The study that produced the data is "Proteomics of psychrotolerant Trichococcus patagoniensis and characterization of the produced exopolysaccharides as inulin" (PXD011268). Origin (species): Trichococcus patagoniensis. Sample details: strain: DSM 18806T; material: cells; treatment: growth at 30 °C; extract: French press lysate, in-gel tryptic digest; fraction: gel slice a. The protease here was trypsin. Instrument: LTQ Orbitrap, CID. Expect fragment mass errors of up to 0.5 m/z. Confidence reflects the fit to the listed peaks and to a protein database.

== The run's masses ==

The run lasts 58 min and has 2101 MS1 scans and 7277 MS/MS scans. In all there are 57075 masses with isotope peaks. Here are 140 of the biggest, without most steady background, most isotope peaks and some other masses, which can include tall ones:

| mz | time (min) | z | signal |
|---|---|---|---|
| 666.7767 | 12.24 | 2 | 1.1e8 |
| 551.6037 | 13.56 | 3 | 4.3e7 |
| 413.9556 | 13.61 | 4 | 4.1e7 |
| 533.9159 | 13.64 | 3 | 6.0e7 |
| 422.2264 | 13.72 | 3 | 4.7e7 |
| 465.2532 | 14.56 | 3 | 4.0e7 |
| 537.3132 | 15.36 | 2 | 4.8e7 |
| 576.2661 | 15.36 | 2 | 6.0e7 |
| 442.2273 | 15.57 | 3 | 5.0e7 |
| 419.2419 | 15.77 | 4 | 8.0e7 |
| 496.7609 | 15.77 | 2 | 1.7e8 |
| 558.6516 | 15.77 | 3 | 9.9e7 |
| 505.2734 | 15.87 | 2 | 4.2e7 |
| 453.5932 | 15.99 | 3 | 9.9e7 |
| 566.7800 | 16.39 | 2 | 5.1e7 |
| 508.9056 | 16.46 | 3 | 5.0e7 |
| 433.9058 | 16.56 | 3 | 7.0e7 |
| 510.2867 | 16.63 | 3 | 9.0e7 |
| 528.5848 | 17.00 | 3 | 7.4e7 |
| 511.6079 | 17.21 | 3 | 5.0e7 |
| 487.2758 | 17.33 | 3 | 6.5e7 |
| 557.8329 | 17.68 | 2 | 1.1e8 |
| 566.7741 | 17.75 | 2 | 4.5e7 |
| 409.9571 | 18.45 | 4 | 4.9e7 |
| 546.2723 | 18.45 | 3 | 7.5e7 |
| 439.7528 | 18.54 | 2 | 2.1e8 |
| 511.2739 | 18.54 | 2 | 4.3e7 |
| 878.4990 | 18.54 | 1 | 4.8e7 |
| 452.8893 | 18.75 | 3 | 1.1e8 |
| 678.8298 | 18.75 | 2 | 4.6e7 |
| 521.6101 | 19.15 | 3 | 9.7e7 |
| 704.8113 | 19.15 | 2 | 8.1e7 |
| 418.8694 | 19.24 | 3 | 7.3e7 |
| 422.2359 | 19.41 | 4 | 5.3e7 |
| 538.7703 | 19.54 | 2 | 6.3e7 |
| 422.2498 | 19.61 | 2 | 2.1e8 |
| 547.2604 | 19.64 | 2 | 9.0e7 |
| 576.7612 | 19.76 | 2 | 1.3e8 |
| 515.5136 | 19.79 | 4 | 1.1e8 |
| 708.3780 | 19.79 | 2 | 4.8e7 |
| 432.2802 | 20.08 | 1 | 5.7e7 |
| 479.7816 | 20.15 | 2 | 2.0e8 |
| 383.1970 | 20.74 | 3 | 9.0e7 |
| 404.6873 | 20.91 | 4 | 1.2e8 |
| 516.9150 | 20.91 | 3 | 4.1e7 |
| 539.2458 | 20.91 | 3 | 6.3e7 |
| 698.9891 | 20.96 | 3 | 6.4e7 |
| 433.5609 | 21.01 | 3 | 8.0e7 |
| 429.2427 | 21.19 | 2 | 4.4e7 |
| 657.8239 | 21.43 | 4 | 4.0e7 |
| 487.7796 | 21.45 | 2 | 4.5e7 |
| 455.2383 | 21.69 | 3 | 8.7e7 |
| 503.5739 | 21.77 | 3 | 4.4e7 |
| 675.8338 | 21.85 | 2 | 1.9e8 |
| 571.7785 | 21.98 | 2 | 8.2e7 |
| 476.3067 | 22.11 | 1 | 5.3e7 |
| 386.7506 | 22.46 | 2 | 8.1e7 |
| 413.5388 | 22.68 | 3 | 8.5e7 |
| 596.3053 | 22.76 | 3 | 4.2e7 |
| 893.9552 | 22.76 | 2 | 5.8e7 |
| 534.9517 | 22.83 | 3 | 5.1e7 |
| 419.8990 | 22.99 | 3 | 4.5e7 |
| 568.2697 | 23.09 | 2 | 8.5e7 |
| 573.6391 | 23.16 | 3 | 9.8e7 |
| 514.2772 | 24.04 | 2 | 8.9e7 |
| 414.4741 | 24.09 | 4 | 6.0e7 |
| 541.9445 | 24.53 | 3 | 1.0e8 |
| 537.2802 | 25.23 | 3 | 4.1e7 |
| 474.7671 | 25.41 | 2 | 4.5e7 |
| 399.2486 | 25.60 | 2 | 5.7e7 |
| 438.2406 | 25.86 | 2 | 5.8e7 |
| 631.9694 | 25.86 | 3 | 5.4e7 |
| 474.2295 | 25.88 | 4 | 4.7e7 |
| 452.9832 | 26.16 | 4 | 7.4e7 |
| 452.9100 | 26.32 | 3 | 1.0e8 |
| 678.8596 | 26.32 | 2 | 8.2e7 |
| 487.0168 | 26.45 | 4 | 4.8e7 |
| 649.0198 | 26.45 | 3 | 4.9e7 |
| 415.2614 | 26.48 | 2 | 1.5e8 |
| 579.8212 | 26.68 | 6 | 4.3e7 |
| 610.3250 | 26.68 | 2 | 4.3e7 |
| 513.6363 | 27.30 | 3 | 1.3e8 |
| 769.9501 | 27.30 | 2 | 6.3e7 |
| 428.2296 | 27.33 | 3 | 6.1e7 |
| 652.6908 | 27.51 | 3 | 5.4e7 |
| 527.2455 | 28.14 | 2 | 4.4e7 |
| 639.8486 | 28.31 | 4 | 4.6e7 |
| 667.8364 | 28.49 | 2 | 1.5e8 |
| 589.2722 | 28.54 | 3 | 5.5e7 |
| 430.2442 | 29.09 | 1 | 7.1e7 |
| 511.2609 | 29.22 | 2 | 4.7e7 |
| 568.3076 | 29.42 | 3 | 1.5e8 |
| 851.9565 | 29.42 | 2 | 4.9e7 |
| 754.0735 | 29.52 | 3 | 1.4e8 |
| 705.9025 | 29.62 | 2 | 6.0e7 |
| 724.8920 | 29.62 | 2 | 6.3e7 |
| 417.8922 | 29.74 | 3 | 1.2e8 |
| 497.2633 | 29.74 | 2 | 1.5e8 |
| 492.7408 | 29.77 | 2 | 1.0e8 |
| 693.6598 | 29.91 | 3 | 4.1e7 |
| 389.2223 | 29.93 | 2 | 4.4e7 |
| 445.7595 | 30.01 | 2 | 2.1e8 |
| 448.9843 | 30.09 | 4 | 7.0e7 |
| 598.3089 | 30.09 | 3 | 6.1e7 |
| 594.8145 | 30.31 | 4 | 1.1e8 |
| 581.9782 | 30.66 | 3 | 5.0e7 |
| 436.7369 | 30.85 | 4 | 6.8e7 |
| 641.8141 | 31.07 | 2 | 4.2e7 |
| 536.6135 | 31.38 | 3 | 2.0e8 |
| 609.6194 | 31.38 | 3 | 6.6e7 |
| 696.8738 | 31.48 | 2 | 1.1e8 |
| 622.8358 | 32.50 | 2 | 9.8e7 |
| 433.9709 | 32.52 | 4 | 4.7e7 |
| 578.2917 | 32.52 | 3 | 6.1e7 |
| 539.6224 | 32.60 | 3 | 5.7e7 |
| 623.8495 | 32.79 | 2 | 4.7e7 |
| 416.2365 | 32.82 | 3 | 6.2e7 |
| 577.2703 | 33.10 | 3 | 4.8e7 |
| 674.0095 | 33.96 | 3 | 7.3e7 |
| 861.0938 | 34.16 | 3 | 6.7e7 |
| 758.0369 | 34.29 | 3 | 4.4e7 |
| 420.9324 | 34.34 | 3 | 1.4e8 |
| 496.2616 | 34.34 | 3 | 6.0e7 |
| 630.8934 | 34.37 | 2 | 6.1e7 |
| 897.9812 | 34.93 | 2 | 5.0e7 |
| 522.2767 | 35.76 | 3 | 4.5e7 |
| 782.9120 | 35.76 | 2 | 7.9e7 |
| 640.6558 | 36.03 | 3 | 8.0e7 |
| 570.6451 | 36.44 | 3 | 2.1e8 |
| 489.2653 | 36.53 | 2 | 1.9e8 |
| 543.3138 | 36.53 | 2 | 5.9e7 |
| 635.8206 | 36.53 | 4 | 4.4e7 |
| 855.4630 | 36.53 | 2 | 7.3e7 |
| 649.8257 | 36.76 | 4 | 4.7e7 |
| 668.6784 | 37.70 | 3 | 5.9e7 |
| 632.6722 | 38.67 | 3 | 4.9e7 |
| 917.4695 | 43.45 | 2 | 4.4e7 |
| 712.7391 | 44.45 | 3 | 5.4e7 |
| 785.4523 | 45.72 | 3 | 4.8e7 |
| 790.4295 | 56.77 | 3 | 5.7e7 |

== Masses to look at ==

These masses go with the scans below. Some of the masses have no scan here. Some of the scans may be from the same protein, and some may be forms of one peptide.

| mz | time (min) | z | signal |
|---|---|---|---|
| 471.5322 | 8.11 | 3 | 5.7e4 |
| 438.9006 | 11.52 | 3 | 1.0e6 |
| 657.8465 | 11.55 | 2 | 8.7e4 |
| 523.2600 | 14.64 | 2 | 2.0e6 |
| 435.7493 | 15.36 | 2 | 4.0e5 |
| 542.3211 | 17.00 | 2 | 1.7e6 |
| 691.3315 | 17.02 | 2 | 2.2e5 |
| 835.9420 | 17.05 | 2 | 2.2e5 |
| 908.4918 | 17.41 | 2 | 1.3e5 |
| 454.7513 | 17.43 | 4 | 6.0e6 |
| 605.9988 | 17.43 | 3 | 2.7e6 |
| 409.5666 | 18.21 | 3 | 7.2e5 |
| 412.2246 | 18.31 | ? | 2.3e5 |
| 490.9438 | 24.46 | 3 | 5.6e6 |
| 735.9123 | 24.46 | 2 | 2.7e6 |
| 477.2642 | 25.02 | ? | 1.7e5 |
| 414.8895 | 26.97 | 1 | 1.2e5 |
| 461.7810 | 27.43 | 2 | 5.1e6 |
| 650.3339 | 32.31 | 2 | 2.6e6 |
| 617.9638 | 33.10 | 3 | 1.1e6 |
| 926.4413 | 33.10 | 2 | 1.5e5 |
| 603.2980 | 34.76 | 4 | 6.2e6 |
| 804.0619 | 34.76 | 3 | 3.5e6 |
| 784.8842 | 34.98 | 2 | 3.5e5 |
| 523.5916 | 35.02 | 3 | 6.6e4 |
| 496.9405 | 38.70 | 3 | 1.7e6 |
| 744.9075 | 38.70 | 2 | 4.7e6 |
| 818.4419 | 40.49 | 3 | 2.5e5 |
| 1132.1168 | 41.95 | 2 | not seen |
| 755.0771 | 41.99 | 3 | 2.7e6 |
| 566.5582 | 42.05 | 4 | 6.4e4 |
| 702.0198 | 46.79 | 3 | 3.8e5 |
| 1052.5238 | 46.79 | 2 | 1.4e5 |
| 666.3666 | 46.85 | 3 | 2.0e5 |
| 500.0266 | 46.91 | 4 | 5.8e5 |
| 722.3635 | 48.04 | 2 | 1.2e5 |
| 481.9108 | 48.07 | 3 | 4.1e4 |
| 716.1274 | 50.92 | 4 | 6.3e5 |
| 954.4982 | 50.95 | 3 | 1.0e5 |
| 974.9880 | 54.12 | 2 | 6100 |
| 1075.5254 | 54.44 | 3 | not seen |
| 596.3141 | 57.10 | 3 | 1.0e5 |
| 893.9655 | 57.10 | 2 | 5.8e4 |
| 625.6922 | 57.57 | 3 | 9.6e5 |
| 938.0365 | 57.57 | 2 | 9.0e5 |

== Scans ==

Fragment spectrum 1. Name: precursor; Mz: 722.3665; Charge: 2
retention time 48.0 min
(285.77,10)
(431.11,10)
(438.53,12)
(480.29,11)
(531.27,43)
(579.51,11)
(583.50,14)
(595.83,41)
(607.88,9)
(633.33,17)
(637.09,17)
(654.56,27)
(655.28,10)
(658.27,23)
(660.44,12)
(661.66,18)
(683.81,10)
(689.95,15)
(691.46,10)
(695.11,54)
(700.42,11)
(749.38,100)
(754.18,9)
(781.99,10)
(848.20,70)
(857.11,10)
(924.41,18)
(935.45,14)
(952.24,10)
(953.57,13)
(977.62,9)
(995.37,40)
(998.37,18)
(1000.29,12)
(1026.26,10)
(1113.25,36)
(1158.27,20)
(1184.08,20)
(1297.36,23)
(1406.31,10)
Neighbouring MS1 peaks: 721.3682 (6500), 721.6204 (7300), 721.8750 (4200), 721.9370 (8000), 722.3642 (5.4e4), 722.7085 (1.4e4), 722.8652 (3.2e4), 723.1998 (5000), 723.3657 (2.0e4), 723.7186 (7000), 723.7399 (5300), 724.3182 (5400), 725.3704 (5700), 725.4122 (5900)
Candidate peptides:
1. GLDYFVSMEAALK (firm, 99%)
From: Glutamine--fructose-6-phosphate aminotransferase [isomerizing] (glmS, A0A2T5INW7)
Identified fragments:
- 531.27: y5
- 749.38: y7 +SM
- 848.20: y8 +V
- 995.37: y9 +F
- 1158.27: y10 +Y
- 579.51: y10++
- 637.09: y11++ +D
- 285.77: b3 +GLD
- 595.83: b5 +YF
- 695.11: b6 +V
- 781.99: b7 +S
- 1113.25: b10 +MEA
- 1184.08: b11 +A
- 1297.36: b12 +L
- 431.11: b4-H2O
- 754.18: a7

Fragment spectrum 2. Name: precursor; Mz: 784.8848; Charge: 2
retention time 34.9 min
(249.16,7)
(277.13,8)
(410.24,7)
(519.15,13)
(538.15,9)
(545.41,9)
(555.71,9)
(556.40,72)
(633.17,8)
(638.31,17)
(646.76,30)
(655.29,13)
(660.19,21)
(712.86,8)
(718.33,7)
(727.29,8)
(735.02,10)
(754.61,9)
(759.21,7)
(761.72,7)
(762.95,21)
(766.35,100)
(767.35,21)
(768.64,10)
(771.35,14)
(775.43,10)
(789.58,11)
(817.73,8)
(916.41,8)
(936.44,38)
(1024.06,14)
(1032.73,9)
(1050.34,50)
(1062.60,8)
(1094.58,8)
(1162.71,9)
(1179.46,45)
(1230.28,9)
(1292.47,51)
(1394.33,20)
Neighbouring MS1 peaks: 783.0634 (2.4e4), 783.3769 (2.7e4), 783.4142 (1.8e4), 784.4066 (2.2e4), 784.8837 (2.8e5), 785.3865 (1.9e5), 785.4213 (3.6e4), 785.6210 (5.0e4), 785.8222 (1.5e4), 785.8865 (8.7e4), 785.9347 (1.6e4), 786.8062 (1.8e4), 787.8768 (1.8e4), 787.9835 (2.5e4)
Candidate peptides:
1. YIIENFEDEQIR (firm, 99%)
From: Vitamin B12-dependent ribonucleotide reductase (C8U37_11010, A0A2T5IJT7)
Identified fragments:
- 545.41: y4
- 660.19: y5 +D
- 936.44: y7 +FE
- 1050.34: y8 +N
- 1179.46: y9 +E
- 1292.47: y10 +I
- 646.76: y10++
- 277.13: b2 +YI
- 519.15: b4 +IE
- 633.17: b5 +N
- 1394.33: b11
- 771.35: y6-H2O
- 249.16: a2

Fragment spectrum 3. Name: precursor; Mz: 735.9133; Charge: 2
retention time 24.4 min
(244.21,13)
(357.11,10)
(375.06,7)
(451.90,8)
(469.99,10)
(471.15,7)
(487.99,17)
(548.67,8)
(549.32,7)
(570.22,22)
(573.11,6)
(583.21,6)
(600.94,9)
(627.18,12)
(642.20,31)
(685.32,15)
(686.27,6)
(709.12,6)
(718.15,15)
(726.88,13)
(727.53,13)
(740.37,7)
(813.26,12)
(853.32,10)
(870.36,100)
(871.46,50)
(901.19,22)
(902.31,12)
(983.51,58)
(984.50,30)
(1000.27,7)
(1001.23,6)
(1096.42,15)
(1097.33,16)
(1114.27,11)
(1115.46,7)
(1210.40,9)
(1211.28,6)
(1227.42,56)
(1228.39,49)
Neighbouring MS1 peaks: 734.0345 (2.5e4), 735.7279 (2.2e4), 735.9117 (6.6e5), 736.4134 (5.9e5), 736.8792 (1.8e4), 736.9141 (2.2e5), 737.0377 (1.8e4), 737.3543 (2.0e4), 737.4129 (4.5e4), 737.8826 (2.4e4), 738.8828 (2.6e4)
Candidate peptides:
1. STGEIIGKDVNLPK (firm, 99%)
From: carbamoyl-phosphate synthase (glutamine-hydrolyzing) (C8U37_1349, A0A2T5I7R2)
Identified fragments:
- 244.21: y2 +PK
- 357.11: y3 +L
- 570.22: y5 +VN
- 685.32: y6 +D
- 813.26: y7 +K
- 870.36: y8 +G
- 983.51: y9 +I
- 642.20: y12++ +GEI
- 375.06: b4
- 487.99: b5 +I
- 600.94: b6 +I
- 901.19: b9 +GKD
- 1000.27: b10 +V
- 1114.27: b11 +N
- 1227.42: b12 +L
- 853.32: y8-NH3
- 469.99: b5-H2O
- 583.21: b6-H2O
- 1097.33: b11-NH3
- 1210.40: b12-NH3
- 573.11: a6
- 1096.42: y10 or b11-H2O
- 726.88: parent-H2O++
- 686.27: y6 13C
- 871.46: y8 13C
- 902.31: b9 13C
- 984.50: y9 13C
- 1001.23: b10 13C
- 1115.46: b11 13C
- 1211.28: b12-NH3 13C
- 1228.39: b12 13C

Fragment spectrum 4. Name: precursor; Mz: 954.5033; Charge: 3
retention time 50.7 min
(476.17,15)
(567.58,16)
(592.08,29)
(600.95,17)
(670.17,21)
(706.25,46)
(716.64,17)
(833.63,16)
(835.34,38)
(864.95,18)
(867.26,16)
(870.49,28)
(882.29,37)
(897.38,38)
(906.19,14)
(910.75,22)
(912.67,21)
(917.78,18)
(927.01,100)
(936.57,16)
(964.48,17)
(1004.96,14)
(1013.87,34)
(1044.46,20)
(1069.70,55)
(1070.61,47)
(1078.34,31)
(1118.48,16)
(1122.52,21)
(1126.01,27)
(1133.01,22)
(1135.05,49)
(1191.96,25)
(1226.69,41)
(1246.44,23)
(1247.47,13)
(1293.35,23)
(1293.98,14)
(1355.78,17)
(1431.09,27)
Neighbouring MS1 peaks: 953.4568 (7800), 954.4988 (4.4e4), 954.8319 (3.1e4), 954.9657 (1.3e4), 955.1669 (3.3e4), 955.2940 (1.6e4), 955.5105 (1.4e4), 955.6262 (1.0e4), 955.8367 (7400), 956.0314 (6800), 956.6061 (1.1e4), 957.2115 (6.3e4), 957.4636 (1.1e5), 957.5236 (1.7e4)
Candidate peptides:
1. HGTIALIEEGTPVLAIITQADM[Oxidation]ASHTR (good, 90%)
From: Glutamine--fructose-6-phosphate aminotransferase [isomerizing] (glmS, A0A2T5INW7)
Identified fragments:
- 1246.44: y11
- 870.49: y16++
- 1013.87: y19++ +EGT
- 1078.34: y20++ +E
- 1135.05: y21++ +I
- 1191.96: y22++ +L
- 1226.69: y23++ +A
- 706.25: b7
- 835.34: b8 +E
- 964.48: b9 +E
- 1122.52: b11 +GT
- 716.64: b14++ +PVL
- 864.95: b17++ +AII
- 1293.35: b25++
- 1004.96: y19-H2O++
- 1126.01: y21-H2O++
- 1247.47: y11 13C

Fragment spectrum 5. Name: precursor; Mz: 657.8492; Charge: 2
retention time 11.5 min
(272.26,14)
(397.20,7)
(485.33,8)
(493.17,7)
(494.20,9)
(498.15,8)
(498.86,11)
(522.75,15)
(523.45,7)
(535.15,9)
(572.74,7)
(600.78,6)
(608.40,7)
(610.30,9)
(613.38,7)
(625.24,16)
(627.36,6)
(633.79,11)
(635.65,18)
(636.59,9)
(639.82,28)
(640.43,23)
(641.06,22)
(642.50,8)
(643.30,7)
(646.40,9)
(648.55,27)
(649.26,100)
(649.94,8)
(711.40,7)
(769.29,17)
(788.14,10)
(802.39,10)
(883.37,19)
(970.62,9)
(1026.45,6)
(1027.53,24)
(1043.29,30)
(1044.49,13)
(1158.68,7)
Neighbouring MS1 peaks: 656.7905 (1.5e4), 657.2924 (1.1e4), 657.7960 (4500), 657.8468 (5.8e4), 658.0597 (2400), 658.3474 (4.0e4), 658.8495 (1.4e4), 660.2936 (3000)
Candidate peptides:
1. GGGVGSNGSTLRPR (good, 90%)
From: Vitamin B12-dependent ribonucleotide reductase (C8U37_11010, A0A2T5IJT7)
Identified fragments:
- 272.26: y2 +PR
- 642.50: y5 +TLR
- 494.20: y9++
- 572.74: y11++ +VG
- 600.78: y12++ +G
- 1043.29: b12
- 625.24: y5-NH3
- 711.40: y6-H2O
- 769.29: y7-NH3
- 883.37: y8-NH3
- 485.33: y9-H2O++
- 1027.53: y10-NH3
- 397.20: b6-H2O
- 649.26: parent-H2O++

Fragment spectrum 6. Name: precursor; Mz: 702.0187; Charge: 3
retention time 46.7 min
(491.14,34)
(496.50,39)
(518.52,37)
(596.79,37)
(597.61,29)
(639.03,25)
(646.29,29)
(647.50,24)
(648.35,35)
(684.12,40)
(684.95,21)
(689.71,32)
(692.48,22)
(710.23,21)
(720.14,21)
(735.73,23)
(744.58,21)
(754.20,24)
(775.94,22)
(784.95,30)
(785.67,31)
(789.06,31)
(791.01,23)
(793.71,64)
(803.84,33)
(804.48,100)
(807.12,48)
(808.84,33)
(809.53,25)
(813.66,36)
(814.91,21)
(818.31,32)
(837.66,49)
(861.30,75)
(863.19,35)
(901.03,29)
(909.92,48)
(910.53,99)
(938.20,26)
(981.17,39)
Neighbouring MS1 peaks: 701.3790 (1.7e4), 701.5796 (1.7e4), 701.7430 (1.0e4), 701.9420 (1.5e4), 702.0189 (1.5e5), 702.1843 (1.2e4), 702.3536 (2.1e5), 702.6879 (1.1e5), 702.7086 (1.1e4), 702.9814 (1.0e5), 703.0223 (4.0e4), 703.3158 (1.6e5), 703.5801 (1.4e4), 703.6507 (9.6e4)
Candidate peptides:
1. GSYAFALVDAQAPDVFYAAK (good, 90%)
From: Glutamine--fructose-6-phosphate aminotransferase [isomerizing] (glmS, A0A2T5INW7)
Identified fragments:
- 910.53: y8
- 648.35: y12++
- 754.20: y14++ +LV
- 863.19: y16++ +FA
- 710.23: b7
- 646.29: b13++

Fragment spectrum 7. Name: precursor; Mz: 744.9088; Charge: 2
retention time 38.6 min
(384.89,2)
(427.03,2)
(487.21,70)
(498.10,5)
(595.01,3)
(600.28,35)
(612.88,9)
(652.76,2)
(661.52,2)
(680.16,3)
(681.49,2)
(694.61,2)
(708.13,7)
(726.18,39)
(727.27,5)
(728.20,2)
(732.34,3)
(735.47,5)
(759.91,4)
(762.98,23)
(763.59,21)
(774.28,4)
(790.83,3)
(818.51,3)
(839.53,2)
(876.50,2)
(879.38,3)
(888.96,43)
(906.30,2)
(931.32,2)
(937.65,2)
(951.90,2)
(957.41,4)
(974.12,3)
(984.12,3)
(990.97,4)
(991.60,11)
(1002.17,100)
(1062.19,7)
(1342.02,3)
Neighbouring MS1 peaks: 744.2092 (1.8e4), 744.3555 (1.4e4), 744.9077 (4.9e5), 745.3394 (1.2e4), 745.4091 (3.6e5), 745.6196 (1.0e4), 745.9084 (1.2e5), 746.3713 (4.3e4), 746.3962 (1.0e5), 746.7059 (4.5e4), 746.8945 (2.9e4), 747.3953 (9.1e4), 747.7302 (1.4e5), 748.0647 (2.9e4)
Candidate peptides:
1. IAELADIYLPNTR (firm, 99%)
From: Glutamine--fructose-6-phosphate aminotransferase [isomerizing] (glmS, A0A2T5INW7)
Identified fragments:
- 487.21: y4
- 600.28: y5 +L
- 762.98: y6 +Y
- 876.50: y7 +I
- 991.60: y8 +D
- 1062.19: y9 +A
- 427.03: b4
- 498.10: b5 +A
- 612.88: b6 +D
- 726.18: b7 +I
- 1002.17: b9 +YL
- 595.01: b6-H2O
- 708.13: b7-H2O
- 727.27: b7 13C

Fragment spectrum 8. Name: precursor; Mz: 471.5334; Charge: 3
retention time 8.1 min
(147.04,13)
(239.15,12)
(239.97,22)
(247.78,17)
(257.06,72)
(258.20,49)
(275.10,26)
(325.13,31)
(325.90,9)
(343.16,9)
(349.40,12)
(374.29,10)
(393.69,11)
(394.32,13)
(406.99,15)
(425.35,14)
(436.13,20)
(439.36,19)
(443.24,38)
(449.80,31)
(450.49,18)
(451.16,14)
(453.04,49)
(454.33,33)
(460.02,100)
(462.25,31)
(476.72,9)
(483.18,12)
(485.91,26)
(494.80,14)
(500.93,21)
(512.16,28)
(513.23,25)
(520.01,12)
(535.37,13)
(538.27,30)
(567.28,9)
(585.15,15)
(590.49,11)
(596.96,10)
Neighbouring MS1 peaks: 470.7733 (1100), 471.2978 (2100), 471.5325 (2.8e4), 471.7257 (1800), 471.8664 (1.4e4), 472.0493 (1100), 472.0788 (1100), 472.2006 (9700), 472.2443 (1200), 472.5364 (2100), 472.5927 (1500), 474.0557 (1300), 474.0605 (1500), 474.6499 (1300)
Candidate peptides: not identified

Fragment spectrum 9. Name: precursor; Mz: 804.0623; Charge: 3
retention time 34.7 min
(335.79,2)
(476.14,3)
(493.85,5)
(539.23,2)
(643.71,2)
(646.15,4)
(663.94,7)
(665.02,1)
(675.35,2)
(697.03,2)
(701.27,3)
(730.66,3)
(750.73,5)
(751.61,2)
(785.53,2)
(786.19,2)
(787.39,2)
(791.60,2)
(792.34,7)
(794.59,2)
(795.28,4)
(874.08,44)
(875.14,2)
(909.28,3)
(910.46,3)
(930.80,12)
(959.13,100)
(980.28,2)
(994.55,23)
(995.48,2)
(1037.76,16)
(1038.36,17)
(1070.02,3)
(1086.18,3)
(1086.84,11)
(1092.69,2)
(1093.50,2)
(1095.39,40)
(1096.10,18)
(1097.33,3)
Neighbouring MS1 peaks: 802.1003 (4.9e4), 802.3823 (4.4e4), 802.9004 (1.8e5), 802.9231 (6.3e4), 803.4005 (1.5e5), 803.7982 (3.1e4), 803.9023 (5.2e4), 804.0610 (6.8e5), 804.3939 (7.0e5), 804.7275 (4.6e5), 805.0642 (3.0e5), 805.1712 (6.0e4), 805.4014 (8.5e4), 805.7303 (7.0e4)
Candidate peptides:
1. GYDSAGIFVVDAENQGHVFKEK (firm, 99%)
From: Glutamine--fructose-6-phosphate aminotransferase [isomerizing] (glmS, A0A2T5INW7)
Identified fragments:
- 643.71: y11++
- 701.27: y12++ +D
- 750.73: y13++ +V
- 874.08: y15++ +FV
- 959.13: y17++ +GI
- 994.55: y18++ +A
- 1038.36: y19++ +S
- 1095.39: y20++ +D
- 730.66: y20+++
- 493.85: b5
- 663.94: b7 +GI
- 930.80: y16++ or b18++
- 1086.84: y20-NH3++ or y20-H2O++
- 665.02: b7 13C

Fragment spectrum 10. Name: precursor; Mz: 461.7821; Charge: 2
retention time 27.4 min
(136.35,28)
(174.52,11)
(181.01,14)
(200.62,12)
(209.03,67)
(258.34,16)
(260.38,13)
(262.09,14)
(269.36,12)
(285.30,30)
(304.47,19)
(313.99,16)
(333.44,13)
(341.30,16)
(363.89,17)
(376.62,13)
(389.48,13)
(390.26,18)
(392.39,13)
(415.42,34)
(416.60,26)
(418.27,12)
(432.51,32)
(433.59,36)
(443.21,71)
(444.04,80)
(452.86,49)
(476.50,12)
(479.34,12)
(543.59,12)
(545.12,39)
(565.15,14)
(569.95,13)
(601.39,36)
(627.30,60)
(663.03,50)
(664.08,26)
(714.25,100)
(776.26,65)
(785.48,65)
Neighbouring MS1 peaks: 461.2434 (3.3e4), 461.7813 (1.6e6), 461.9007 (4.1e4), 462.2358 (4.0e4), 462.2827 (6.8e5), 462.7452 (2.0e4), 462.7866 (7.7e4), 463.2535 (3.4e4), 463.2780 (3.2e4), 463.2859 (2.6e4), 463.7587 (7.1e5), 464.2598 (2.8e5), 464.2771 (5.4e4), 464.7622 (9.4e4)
Candidate peptides:
1. HALPLMLK (firm, 99%)
From: 3-oxoacyl-[acyl-carrier-protein] reductase (C8U37_10975, A0A2T5IKF3)
Identified fragments:
- 601.39: y5
- 714.25: y6 +L
- 785.48: y7 +A
- 209.03: b2 +HA
- 663.03: b6
- 776.26: b7 +L
- 181.01: a2
- 452.86: parent-H2O++
- 664.08: b6 13C

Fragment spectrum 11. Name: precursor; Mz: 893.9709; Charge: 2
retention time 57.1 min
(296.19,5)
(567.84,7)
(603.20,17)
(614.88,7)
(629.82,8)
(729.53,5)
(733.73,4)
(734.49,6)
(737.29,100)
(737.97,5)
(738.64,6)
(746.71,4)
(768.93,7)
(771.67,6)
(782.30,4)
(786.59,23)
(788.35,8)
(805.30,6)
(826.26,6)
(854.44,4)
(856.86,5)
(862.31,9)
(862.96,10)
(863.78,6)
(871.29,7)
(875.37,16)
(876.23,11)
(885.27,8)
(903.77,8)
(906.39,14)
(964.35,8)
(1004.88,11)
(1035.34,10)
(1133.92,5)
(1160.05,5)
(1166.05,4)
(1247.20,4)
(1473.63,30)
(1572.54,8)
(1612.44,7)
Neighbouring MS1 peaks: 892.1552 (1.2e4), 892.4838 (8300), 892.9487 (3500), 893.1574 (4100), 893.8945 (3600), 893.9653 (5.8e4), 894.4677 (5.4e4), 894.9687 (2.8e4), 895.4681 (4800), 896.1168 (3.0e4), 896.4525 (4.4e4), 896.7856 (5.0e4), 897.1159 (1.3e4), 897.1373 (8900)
Candidate peptides:
1. LTVPEELVTAMLEADR (firm, 99%)
From: Glutamine--fructose-6-phosphate aminotransferase [isomerizing] (glmS, A0A2T5INW7)
Identified fragments:
- 603.20: y5
- 805.30: y7 +AM
- 906.39: y8 +T
- 1473.63: y13
- 737.29: y13++
- 786.59: y14++ +V
- 782.30: b7
- 788.35: y7-NH3
- 296.19: b3-H2O
- 964.35: b9-H2O
- 1035.34: b10-H2O

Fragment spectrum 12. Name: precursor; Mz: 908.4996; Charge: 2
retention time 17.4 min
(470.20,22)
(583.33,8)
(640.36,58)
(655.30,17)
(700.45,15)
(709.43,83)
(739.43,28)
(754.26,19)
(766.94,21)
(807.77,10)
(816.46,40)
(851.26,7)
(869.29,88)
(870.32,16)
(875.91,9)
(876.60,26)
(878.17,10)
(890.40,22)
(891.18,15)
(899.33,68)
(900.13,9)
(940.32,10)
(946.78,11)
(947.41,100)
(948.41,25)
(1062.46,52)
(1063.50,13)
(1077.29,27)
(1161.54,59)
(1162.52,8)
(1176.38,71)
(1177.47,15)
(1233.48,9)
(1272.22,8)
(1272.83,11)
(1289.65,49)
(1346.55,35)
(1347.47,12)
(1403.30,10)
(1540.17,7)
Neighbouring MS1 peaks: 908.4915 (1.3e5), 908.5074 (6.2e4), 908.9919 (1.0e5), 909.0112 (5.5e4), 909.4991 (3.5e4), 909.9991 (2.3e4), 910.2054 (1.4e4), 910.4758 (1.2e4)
Candidate peptides:
1. AIVDKQVDAHVGIGHTR (firm, 99%)
From: Glutamine--fructose-6-phosphate aminotransferase [isomerizing] (glmS, A0A2T5INW7)
Identified fragments:
- 470.20: y4
- 583.33: y5 +I
- 640.36: y6 +G
- 739.43: y7 +V
- 876.60: y8 +H
- 947.41: y9 +A
- 1062.46: y10 +D
- 1161.54: y11 +V
- 1289.65: y12 +Q
- 709.43: y13++ +K
- 766.94: y14++ +D
- 816.46: y15++ +V
- 655.30: b6
- 754.26: b7 +V
- 869.29: b8 +D
- 940.32: b9 +A
- 1077.29: b10 +H
- 1176.38: b11 +V
- 1233.48: b12 +G
- 1346.55: b13 +I
- 700.45: y13-H2O++
- 851.26: b8-H2O
- 899.33: parent-H2O++
- 870.32: b8 13C
- 948.41: y9 13C
- 1063.50: y10 13C
- 1162.52: y11 13C
- 1177.47: b11 13C
- 1347.47: b13 13C

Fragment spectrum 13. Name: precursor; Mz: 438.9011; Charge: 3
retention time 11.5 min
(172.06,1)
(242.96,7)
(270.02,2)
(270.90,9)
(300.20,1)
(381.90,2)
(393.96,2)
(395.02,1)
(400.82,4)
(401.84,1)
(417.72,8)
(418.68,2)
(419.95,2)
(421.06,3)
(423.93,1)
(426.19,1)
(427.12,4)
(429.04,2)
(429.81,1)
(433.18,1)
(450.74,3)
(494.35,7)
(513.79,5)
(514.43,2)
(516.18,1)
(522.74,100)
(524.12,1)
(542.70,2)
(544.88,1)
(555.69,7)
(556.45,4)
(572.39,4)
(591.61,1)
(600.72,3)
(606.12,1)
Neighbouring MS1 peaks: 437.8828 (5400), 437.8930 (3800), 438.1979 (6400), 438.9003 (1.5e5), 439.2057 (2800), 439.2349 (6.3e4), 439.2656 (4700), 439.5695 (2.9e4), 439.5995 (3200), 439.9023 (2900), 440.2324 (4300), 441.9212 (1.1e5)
The same neutral mass as scan 5, in a different charge state and at about the same time. Shared peaks include scan 5's y9++, y11++ and y12++.
Candidate peptides:
1. GGGVGSNGSTLRPR (firm, 99%)
From: Vitamin B12-dependent ribonucleotide reductase (C8U37_11010, A0A2T5IJT7)
Identified fragments:
- 450.74: y8++
- 494.35: y9++ +S
- 572.39: y11++ +VG
- 600.72: y12++ +G
- 270.90: b4
- 522.74: y10++ or b12++

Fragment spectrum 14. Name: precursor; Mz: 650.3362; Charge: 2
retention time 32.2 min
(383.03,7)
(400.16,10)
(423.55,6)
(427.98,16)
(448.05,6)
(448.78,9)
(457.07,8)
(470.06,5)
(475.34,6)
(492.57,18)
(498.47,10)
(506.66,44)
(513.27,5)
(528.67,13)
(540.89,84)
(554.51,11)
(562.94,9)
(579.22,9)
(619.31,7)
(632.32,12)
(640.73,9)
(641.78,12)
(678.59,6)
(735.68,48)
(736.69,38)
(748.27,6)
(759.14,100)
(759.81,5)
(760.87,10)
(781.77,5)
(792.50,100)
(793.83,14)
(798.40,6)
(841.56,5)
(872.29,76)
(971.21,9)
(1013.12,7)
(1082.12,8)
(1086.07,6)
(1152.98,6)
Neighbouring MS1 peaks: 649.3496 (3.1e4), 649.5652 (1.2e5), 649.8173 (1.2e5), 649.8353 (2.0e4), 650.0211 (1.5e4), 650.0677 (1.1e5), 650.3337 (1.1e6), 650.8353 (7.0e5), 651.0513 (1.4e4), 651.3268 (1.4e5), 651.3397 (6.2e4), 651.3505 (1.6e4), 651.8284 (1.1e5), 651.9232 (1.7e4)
Candidate peptides:
1. AAADVLPEEWAK (firm, 99%)
From: asparagine synthase (glutamine-hydrolyzing) (C8U37_106129, A0A2T5IMF6)
Identified fragments:
- 759.14: y6
- 872.29: y7 +L
- 971.21: y8 +V
- 579.22: y10++ +AD
- 427.98: b5
- 540.89: b6 +L
- 1082.12: b10
- 400.16: a5

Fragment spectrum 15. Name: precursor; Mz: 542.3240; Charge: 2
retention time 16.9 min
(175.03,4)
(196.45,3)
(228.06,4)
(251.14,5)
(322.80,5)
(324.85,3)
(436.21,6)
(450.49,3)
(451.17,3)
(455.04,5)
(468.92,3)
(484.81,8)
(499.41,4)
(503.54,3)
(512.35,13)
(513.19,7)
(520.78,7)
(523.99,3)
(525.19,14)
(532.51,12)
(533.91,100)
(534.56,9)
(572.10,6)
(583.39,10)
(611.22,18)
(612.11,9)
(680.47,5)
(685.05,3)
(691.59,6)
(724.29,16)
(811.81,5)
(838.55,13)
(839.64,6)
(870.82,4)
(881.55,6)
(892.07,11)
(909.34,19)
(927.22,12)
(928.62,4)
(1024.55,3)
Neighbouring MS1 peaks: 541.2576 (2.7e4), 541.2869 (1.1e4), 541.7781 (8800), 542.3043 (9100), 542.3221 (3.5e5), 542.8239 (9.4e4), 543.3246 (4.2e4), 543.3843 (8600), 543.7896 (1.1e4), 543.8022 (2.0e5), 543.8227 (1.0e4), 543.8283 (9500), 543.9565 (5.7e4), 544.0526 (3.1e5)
Candidate peptides:
1. RGANIVLNAR (firm, 99%)
From: 3-oxoacyl-[acyl-carrier-protein] reductase (C8U37_10975, A0A2T5IKF3)
Identified fragments:
- 175.03: y1 +R
- 572.10: y5
- 927.22: y9
- 512.35: b5
- 611.22: b6 +V
- 724.29: b7 +L
- 838.55: b8 +N
- 909.34: b9 +A
- 228.06: y2-H2O
- 612.11: b6 13C
- 839.64: b8 13C

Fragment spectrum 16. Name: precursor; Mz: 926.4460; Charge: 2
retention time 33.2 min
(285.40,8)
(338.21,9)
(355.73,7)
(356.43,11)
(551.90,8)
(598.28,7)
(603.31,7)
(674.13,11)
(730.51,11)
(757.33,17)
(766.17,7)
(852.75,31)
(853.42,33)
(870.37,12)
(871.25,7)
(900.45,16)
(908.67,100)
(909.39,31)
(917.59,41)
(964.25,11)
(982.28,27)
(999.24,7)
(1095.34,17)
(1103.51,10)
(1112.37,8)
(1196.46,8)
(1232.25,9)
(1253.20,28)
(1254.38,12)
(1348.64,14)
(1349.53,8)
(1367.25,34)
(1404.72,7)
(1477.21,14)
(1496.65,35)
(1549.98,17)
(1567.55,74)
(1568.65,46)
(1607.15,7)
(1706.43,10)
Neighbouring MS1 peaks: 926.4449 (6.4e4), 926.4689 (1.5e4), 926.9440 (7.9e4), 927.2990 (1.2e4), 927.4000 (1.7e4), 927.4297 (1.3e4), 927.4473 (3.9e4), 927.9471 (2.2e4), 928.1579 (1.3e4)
Candidate peptides:
1. FHAENGTLESYVEEVK (firm, 99%)
From: asparagine synthase (glutamine-hydrolyzing) (C8U37_106129, A0A2T5IMF6)
Identified fragments:
- 603.31: y5
- 766.17: y6 +Y
- 853.42: y7 +S
- 1095.34: y9 +LE
- 1196.46: y10 +T
- 1367.25: y12 +NG
- 1496.65: y13 +E
- 1567.55: y14 +A
- 852.75: y15++ +H
- 757.33: b7
- 870.37: b8 +L
- 999.24: b9 +E
- 1348.64: b12 +SYV
- 964.25: y8-H2O
- 338.21: b3-H2O
- 1232.25: b11-NH3
- 982.28: y8 or b9-NH3
- 917.59: parent-H2O++
- 871.25: b8 13C
- 1568.65: y14 13C

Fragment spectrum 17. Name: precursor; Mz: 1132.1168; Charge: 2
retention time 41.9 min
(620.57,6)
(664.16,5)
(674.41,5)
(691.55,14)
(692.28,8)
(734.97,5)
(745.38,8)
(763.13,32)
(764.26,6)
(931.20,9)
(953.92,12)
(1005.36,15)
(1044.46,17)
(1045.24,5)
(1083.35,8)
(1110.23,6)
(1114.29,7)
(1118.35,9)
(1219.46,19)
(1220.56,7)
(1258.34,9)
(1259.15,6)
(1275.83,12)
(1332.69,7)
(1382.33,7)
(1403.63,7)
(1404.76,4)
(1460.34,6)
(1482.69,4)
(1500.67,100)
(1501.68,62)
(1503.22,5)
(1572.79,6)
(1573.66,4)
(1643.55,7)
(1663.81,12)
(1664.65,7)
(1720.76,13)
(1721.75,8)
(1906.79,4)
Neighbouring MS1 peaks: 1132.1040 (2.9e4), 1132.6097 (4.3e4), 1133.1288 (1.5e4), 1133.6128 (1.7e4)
Candidate peptides:
1. VKEWGYPALTITNVAGSTLSR (firm, 99%)
From: Glutamine--fructose-6-phosphate aminotransferase [isomerizing] (glmS, A0A2T5INW7)
Identified fragments:
- 691.55: y7
- 1005.36: y10 +TNV
- 1118.35: y11 +I
- 1219.46: y12 +T
- 1332.69: y13 +L
- 1403.63: y14 +A
- 1500.67: y15 +P
- 1663.81: y16 +Y
- 1720.76: y17 +G
- 1906.79: y18 +W
- 953.92: y18++
- 763.13: b6
- 931.20: b8 +PA
- 1044.46: b9 +L
- 1258.34: b11 +TI
- 1572.79: b14 +TNV
- 1643.55: b15 +A
- 1482.69: y15-H2O
- 745.38: b6-H2O
- 764.26: b6 13C
- 1220.56: y12 13C
- 1259.15: b11 13C
- 1404.76: y14 13C
- 1501.68: y15 13C
- 1573.66: b14 13C
- 1664.65: y16 13C
- 1721.75: y17 13C

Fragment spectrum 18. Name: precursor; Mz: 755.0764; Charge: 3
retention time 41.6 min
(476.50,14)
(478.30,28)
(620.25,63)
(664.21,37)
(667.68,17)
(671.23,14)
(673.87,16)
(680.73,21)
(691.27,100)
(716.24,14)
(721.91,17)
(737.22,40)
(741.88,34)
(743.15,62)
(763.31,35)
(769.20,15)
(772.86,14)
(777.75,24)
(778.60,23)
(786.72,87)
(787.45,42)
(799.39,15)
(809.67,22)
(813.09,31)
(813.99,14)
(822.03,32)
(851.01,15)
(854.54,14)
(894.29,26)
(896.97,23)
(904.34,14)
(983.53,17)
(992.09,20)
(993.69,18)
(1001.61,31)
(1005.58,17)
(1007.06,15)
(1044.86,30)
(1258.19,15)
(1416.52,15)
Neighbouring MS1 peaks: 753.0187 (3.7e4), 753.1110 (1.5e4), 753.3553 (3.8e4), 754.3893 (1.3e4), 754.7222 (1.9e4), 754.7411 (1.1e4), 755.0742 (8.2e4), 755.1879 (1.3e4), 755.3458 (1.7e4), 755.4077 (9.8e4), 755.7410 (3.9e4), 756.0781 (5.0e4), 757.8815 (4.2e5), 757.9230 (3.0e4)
Same neutral mass as scan 17, in a different charge state and at about the same time. Shared peaks include that scan's b6, y7 and y10.
Candidate peptides:
1. VKEWGYPALTITNVAGSTLSR (firm, 99%)
From: Glutamine--fructose-6-phosphate aminotransferase [isomerizing] (glmS, A0A2T5INW7)
Identified fragments:
- 620.25: y6
- 691.27: y7 +A
- 904.34: y9 +NV
- 1005.58: y10 +T
- 763.31: b6
- 680.73: b12++
- 737.22: b13++ +N
- 786.72: b14++ +V
- 851.01: b16++ +AG
- 894.29: b17++ +S
- 1001.61: b19++ +TL
- 1044.86: b20++ +S
- 671.23: b12-H2O++

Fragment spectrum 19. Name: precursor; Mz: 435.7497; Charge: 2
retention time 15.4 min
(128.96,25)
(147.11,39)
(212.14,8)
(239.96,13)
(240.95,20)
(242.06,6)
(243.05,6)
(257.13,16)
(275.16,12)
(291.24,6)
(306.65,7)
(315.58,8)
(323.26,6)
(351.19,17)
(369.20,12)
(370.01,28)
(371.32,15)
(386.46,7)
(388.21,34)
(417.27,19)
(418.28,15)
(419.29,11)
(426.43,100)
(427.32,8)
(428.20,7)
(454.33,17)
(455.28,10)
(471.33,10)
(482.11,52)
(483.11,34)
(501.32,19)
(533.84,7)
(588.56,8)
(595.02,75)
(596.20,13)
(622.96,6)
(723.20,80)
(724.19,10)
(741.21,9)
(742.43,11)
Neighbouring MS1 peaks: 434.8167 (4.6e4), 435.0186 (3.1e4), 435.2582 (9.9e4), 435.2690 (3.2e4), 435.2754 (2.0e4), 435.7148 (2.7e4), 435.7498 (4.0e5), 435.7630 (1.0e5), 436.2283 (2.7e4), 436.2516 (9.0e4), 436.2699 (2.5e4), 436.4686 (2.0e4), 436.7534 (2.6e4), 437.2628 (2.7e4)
Candidate peptides: unidentified

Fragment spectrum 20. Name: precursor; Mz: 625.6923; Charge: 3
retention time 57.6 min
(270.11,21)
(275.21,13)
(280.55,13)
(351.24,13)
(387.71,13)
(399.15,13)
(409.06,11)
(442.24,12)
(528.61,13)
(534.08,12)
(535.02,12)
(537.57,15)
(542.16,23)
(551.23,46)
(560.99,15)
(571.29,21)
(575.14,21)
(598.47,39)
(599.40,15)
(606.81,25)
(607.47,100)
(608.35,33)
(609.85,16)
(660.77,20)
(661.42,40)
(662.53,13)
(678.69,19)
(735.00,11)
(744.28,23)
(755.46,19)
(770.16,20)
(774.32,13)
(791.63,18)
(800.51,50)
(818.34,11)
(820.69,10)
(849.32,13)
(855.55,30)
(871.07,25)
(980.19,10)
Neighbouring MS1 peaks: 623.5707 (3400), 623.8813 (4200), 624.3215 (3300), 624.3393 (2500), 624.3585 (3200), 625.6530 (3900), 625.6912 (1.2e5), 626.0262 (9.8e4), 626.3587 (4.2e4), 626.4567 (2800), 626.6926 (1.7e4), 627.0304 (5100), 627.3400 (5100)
Candidate peptides:
1. AYTAQIAVLAVLSDALGAK (good, 90%)
From: Glutamine--fructose-6-phosphate aminotransferase [isomerizing] (glmS, A0A2T5INW7)
Identified fragments:
- 275.21: y3 +GAK
- 661.42: y7
- 774.32: y8 +L
- 387.71: y8++
- 735.00: y15++
- 818.34: b8
- 551.23: b11++ +LAV
- 744.28: b15++
- 442.24: y5-NH3
- 800.51: b8-H2O or b16++
- 820.69: b17-H2O++ or y17++
- 662.53: y7 13C

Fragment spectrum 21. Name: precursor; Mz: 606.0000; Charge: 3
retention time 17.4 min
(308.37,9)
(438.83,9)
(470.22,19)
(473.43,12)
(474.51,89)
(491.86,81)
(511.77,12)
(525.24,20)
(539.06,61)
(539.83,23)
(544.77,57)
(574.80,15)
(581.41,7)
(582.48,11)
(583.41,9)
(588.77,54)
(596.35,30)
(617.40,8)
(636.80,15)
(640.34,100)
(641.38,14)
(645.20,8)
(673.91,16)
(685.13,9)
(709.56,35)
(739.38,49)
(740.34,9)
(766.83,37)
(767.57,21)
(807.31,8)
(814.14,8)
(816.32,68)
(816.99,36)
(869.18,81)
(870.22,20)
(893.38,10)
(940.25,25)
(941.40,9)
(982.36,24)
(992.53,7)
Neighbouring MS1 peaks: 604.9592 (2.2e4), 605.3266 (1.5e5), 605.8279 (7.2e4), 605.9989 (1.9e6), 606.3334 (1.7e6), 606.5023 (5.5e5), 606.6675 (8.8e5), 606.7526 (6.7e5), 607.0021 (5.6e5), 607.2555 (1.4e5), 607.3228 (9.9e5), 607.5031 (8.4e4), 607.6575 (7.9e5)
The same neutral mass as scan 12, in a different charge state and at about the same time. Recurring here: that scan's y4, y6, y7, y13++, y14++ and y15++.
Candidate peptides:
1. AIVDKQVDAHVGIGHTR (firm, 99%)
From: Glutamine--fructose-6-phosphate aminotransferase [isomerizing] (glmS, A0A2T5INW7)
Identified fragments:
- 470.22: y4
- 640.34: y6 +GI
- 739.38: y7 +V
- 438.83: y8++ +H
- 474.51: y9++ +A
- 581.41: y11++ +VD
- 645.20: y12++ +Q
- 709.56: y13++ +K
- 473.43: y13+++
- 766.83: y14++ +D
- 511.77: y14+++
- 816.32: y15++ +V
- 544.77: y15+++
- 582.48: y16+++ +I
- 588.77: b11++
- 617.40: b12++ +G
- 673.91: b13++ +I
- 807.31: y15-H2O++
- 641.38: y6 13C
- 740.34: y7 13C

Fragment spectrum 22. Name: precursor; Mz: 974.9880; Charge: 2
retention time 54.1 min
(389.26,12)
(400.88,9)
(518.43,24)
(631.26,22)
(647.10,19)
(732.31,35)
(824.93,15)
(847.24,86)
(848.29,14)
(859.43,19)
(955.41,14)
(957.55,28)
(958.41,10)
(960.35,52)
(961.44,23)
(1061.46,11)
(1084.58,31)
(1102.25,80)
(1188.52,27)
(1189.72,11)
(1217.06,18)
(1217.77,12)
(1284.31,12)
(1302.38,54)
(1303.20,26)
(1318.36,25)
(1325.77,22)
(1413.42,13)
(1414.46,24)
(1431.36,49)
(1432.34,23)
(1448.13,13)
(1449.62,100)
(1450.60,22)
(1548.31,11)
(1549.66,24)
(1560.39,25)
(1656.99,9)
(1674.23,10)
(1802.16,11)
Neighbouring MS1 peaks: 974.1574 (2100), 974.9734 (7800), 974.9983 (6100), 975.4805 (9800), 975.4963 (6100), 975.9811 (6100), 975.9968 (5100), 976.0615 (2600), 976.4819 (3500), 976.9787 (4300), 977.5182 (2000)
Candidate peptides:
1. GDEVVFNDIIDTLENQK (firm, 99%)
From: ATP-dependent 6-phosphofructokinase (pfkA, A0A2T5ILH8)
Identified fragments:
- 389.26: y3 +NQK
- 631.26: y5 +LE
- 732.31: y6 +T
- 847.24: y7 +D
- 960.35: y8 +I
- 1188.52: y10 +DI
- 1302.38: y11 +N
- 1449.62: y12 +F
- 400.88: b4
- 647.10: b6 +VF
- 1102.25: b10
- 1318.36: b12 +DT
- 1431.36: b13 +L
- 1560.39: b14 +E
- 1413.42: b13-H2O
- 1414.46: b13-NH3
- 848.29: y7 13C
- 961.44: y8 13C
- 1189.72: y10 13C
- 1303.20: y11 13C
- 1432.34: b13 13C
- 1450.60: y12 13C

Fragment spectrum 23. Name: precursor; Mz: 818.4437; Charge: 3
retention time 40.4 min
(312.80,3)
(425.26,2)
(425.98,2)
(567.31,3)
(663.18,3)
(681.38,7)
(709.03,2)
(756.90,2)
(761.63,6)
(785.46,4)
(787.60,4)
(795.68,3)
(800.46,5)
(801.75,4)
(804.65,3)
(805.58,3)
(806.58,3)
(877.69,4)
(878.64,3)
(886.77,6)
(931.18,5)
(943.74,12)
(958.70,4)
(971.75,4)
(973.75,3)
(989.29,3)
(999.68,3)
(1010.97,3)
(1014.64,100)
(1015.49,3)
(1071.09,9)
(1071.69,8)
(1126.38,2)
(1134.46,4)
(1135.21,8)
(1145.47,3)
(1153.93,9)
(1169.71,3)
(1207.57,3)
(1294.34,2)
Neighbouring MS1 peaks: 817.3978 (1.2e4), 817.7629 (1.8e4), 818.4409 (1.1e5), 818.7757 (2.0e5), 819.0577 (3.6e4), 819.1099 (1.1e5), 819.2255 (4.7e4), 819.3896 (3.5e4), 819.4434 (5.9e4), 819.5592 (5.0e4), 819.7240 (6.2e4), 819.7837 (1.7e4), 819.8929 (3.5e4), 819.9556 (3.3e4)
Candidate peptides:
1. IAQIPTEVHVASEFSYNPPLLK (firm, 99%)
From: Glutamine--fructose-6-phosphate aminotransferase [isomerizing] (glmS, A0A2T5INW7)
Identified fragments:
- 567.31: y5
- 681.38: y6 +N
- 1207.57: y10
- 1294.34: y11 +S
- 1014.64: y18++
- 1071.09: y19++ +I
- 1135.21: y20++ +Q
- 425.98: b4
- 989.29: b9
- 886.77: b16++
- 943.74: b17++ +N
- 1153.93: b21++

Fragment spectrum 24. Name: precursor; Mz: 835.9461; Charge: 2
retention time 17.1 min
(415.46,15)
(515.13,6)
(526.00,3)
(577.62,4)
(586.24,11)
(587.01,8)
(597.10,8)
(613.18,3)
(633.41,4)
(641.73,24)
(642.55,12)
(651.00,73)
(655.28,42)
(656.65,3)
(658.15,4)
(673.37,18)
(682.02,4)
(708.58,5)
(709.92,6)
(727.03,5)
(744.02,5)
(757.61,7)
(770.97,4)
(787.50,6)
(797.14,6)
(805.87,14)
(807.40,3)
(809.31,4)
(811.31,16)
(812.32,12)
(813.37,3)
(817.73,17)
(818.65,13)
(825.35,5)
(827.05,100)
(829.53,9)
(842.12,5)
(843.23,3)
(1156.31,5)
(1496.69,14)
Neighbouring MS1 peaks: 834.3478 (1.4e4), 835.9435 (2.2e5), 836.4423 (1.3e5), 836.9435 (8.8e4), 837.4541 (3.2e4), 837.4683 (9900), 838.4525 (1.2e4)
Candidate peptides:
1. LAADENLDGKEALRR (firm, 99%)
From: Glutamine--fructose-6-phosphate aminotransferase [isomerizing] (glmS, A0A2T5INW7)
Identified fragments:
- 515.13: y4
- 829.53: y7 +GKE
- 415.46: y7++
- 651.00: y11++
- 708.58: y12++ +D
- 744.02: y13++ +A
- 842.12: b8
- 1156.31: b11 +GKE
- 1496.69: b14 +ALR
- 811.31: y7-H2O
- 641.73: y11-H2O++
- 597.10: b6-NH3
- 825.35: b8-NH3
- 586.24: a6 or y10++
- 827.05: parent-H2O++
- 843.23: b8 13C

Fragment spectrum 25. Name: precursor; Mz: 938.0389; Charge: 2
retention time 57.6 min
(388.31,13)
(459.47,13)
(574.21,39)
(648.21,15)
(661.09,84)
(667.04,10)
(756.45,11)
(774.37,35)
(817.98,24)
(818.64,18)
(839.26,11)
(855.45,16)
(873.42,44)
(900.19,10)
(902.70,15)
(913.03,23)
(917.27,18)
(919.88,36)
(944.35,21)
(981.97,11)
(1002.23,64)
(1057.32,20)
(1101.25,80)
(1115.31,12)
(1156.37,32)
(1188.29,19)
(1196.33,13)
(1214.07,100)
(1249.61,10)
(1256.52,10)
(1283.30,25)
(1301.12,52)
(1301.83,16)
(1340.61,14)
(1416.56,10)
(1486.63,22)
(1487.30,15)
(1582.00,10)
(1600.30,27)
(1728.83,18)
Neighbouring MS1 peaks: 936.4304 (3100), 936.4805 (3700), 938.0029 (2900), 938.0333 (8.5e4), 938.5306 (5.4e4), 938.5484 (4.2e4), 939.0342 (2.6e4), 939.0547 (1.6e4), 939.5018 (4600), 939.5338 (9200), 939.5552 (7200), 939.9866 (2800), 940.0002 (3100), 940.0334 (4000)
The same neutral mass as scan 20, in a different charge state and at about the same time. The peaks in common include scan 20's b8, y7 and y8.
Candidate peptides:
1. AYTAQIAVLAVLSDALGAK (firm, 99%)
From: Glutamine--fructose-6-phosphate aminotransferase [isomerizing] (glmS, A0A2T5INW7)
Identified fragments:
- 388.31: y4
- 574.21: y6 +DA
- 661.09: y7 +S
- 774.37: y8 +L
- 873.42: y9 +V
- 944.35: y10 +A
- 1057.32: y11 +L
- 1156.37: y12 +V
- 1340.61: y14 +IA
- 902.70: y18++
- 648.21: b6
- 817.98: b8 +AV
- 1002.23: b10 +LA
- 1101.25: b11 +V
- 1416.56: b14 +LSD
- 1728.83: b18
- 855.45: y9-H2O
- 1196.33: b12-H2O

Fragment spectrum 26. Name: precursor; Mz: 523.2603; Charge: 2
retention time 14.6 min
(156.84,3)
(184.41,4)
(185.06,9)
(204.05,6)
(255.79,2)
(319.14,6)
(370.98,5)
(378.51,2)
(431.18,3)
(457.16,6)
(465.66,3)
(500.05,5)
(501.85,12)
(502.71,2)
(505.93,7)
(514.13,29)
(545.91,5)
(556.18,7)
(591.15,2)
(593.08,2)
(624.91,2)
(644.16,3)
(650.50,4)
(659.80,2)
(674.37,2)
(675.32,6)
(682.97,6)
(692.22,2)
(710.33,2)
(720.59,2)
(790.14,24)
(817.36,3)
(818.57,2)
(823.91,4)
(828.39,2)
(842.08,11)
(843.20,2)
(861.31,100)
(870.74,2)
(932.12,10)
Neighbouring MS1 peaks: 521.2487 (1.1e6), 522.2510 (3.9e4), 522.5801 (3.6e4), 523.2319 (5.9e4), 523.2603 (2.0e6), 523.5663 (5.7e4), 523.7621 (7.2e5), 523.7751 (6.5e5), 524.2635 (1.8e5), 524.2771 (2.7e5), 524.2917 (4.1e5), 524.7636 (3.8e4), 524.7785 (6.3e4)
Compared with scan 24, this peptide measures about 625.37 Da lighter. The peaks in common include scan 24's b8. Shifted by that mass, divided by the ion's charge: scan 24's y7 to 204.05 (y2 here), y13++ to 431.18 (y8++ here).
Candidate peptides:
1. LAADENLDGK (firm, 99%)
From: Glutamine--fructose-6-phosphate aminotransferase [isomerizing] (glmS, A0A2T5INW7)
Identified fragments:
- 204.05: y2 +GK
- 319.14: y3 +D
- 675.32: y6 +ENL
- 790.14: y7 +D
- 861.31: y8 +A
- 431.18: y8++
- 932.12: y9 +A
- 185.06: b2 +LA
- 370.98: b4 +AD
- 500.05: b5 +E
- 842.08: b8 +NLD
- 156.84: a2
- 514.13: parent-H2O++

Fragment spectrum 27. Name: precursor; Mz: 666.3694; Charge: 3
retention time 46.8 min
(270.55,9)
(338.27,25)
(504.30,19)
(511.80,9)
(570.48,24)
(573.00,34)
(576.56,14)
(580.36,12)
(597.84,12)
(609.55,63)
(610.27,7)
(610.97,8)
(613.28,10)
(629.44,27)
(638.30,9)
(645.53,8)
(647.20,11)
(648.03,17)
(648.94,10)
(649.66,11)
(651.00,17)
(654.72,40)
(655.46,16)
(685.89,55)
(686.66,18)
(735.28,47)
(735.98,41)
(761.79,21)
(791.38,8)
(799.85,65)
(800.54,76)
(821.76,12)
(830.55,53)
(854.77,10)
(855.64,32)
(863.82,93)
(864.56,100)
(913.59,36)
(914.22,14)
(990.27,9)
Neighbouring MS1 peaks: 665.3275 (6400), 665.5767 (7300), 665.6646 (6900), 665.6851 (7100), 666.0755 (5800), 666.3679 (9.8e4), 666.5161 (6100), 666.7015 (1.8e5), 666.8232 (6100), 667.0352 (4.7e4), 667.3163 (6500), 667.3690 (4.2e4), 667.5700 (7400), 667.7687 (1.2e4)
Candidate peptides:
1. GNVQEVLLHGLEKLEYR (firm, 99%)
From: Glutamine--fructose-6-phosphate aminotransferase [isomerizing] (glmS, A0A2T5INW7)
Identified fragments:
- 338.27: y2 +YR
- 580.36: y4 +LE
- 504.30: y8++
- 573.00: y9++ +H
- 629.44: y10++ +L
- 685.89: y11++ +L
- 735.28: y12++ +V
- 799.85: y13++ +E
- 863.82: y14++ +Q
- 576.56: y14+++
- 913.59: y15++ +V
- 609.55: y15+++
- 645.53: b12++
- 830.55: b15++ +KLE
- 610.27: b6-NH3

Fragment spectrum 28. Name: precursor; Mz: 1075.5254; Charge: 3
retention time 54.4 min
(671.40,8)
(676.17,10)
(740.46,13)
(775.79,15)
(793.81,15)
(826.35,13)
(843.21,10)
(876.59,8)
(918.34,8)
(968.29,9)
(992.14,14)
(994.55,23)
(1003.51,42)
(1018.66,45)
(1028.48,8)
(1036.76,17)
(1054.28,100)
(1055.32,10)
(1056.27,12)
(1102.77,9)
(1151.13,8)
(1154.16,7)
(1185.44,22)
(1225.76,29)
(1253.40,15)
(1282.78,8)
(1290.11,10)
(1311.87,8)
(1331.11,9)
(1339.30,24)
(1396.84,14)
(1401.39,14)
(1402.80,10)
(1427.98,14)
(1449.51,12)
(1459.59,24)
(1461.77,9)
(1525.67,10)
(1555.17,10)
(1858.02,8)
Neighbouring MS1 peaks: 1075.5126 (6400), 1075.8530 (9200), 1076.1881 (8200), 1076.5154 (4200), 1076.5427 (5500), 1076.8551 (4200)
Candidate peptides:
1. IGHDM[Oxidation]GIDM[Oxidation]VHELGIVANAMEAIIDDKER (fair, 75%)
2. IGHDM[Oxidation]GIDMVHELGIVANAM[Oxidation]EAIIDDKER (speculative, 10%)
3. other (speculative, 15%)
The fragments leave the site open.
From: Glutamine--fructose-6-phosphate aminotransferase [isomerizing] (glmS, A0A2T5INW7)
Identified fragments for the leading candidate:
- 1858.02: y17
- 1185.44: y21++
- 1459.59: y26++
- 1018.66: y27+++ +H
- 740.46: b7
- 826.35: b15++
- 968.29: b18++ +VAN
- 1003.51: b19++ +A
- 1225.76: b23++
- 1525.67: b28++
- 1331.11: b25-NH3++ or b25-H2O++

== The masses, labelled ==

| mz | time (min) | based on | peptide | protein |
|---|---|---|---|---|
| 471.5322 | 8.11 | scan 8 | no label | - |
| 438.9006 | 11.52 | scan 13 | GGGVGSNGSTLRPR | Vitamin B12-dependent ribonucleotide reductase (A0A2T5IJT7) |
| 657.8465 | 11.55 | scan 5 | GGGVGSNGSTLRPR | Vitamin B12-dependent ribonucleotide reductase (A0A2T5IJT7) |
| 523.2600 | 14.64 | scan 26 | LAADENLDGK | glmS |
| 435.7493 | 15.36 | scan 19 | no label | - |
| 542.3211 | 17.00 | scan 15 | RGANIVLNAR | 3-oxoacyl-[acyl-carrier-protein] reductase (A0A2T5IKF3) |
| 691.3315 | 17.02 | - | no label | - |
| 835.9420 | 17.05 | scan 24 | LAADENLDGKEALRR | glmS |
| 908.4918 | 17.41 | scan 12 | AIVDKQVDAHVGIGHTR | glmS |
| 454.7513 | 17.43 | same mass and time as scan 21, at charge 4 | AIVDKQVDAHVGIGHTR | glmS |
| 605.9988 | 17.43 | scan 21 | AIVDKQVDAHVGIGHTR | glmS |
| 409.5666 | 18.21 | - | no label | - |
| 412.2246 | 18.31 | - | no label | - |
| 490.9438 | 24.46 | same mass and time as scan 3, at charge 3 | STGEIIGKDVNLPK | carbamoyl-phosphate synthase (glutamine-hydrolyzing) (A0A2T5I7R2) |
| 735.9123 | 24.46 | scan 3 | STGEIIGKDVNLPK | carbamoyl-phosphate synthase (glutamine-hydrolyzing) (A0A2T5I7R2) |
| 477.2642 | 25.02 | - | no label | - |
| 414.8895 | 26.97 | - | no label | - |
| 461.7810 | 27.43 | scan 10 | HALPLMLK | 3-oxoacyl-[acyl-carrier-protein] reductase (A0A2T5IKF3) |
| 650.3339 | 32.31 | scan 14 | AAADVLPEEWAK | asparagine synthase (glutamine-hydrolyzing) (A0A2T5IMF6) |
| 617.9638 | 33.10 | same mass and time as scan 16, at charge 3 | FHAENGTLESYVEEVK | asparagine synthase (glutamine-hydrolyzing) (A0A2T5IMF6) |
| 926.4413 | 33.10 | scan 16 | FHAENGTLESYVEEVK | asparagine synthase (glutamine-hydrolyzing) (A0A2T5IMF6) |
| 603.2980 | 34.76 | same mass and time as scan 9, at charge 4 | GYDSAGIFVVDAENQGHVFKEK | glmS |
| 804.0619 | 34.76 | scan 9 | GYDSAGIFVVDAENQGHVFKEK | glmS |
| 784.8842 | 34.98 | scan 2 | YIIENFEDEQIR | Vitamin B12-dependent ribonucleotide reductase (A0A2T5IJT7) |
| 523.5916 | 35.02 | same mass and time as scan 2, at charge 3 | YIIENFEDEQIR | Vitamin B12-dependent ribonucleotide reductase (A0A2T5IJT7) |
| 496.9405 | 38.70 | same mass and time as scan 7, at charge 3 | IAELADIYLPNTR | glmS |
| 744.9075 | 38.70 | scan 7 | IAELADIYLPNTR | glmS |
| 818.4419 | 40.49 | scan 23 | IAQIPTEVHVASEFSYNPPLLK | glmS |
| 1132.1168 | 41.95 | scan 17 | VKEWGYPALTITNVAGSTLSR | glmS |
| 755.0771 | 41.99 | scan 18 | VKEWGYPALTITNVAGSTLSR | glmS |
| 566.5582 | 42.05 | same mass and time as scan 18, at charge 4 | VKEWGYPALTITNVAGSTLSR | glmS |
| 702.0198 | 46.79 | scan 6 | GSYAFALVDAQAPDVFYAAK | glmS |
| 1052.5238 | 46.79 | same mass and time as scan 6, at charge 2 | GSYAFALVDAQAPDVFYAAK | glmS |
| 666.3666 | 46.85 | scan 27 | GNVQEVLLHGLEKLEYR | glmS |
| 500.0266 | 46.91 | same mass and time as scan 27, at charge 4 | GNVQEVLLHGLEKLEYR | glmS |
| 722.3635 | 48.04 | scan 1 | GLDYFVSMEAALK | glmS |
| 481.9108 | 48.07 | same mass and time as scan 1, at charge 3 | GLDYFVSMEAALK | glmS |
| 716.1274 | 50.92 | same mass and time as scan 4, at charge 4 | HGTIALIEEGTPVLAIITQADM[Oxidation]ASHTR | glmS |
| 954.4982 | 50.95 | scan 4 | HGTIALIEEGTPVLAIITQADM[Oxidation]ASHTR | glmS |
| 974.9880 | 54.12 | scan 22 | GDEVVFNDIIDTLENQK | pfkA |
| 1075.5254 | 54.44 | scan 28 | IGHDM[Oxidation]GIDM[Oxidation]VHELGIVANAMEAIIDDKER (site uncertain) | glmS |
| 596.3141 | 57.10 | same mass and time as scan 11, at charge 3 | LTVPEELVTAMLEADR | glmS |
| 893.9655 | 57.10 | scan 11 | LTVPEELVTAMLEADR | glmS |
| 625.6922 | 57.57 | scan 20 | AYTAQIAVLAVLSDALGAK | glmS |
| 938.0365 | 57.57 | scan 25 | AYTAQIAVLAVLSDALGAK | glmS |

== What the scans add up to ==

- Scans 1, 4, 6, 7, 9, 11, 12, 17, 18, 20, 21, 23, 24, 25, 26, 27 and 28: 14 peptides of Glutamine--fructose-6-phosphate aminotransferase [isomerizing] (glmS, A0A2T5INW7). These scans cover residues 11-49, 57-73, 135-149, 156-175, 279-294, 317-338, 362-382, 403-463, 471-483 and 502-528 of its 602 residues.
- Scans 2, 5 and 13: 2 peptides of Vitamin B12-dependent ribonucleotide reductase (C8U37_11010, A0A2T5IJT7). These scans cover residues 201-214 and 279-290 of its 843 residues.
- Scans 10 and 15: 2 peptides of 3-oxoacyl-[acyl-carrier-protein] reductase (C8U37_10975, A0A2T5IKF3). These scans cover residues 28-37 and 122-129 of its 243 residues.
- Scans 14 and 16: 2 peptides of asparagine synthase (glutamine-hydrolyzing) (C8U37_106129, A0A2T5IMF6). These scans cover residues 227-242 and 528-539 of its 625 residues.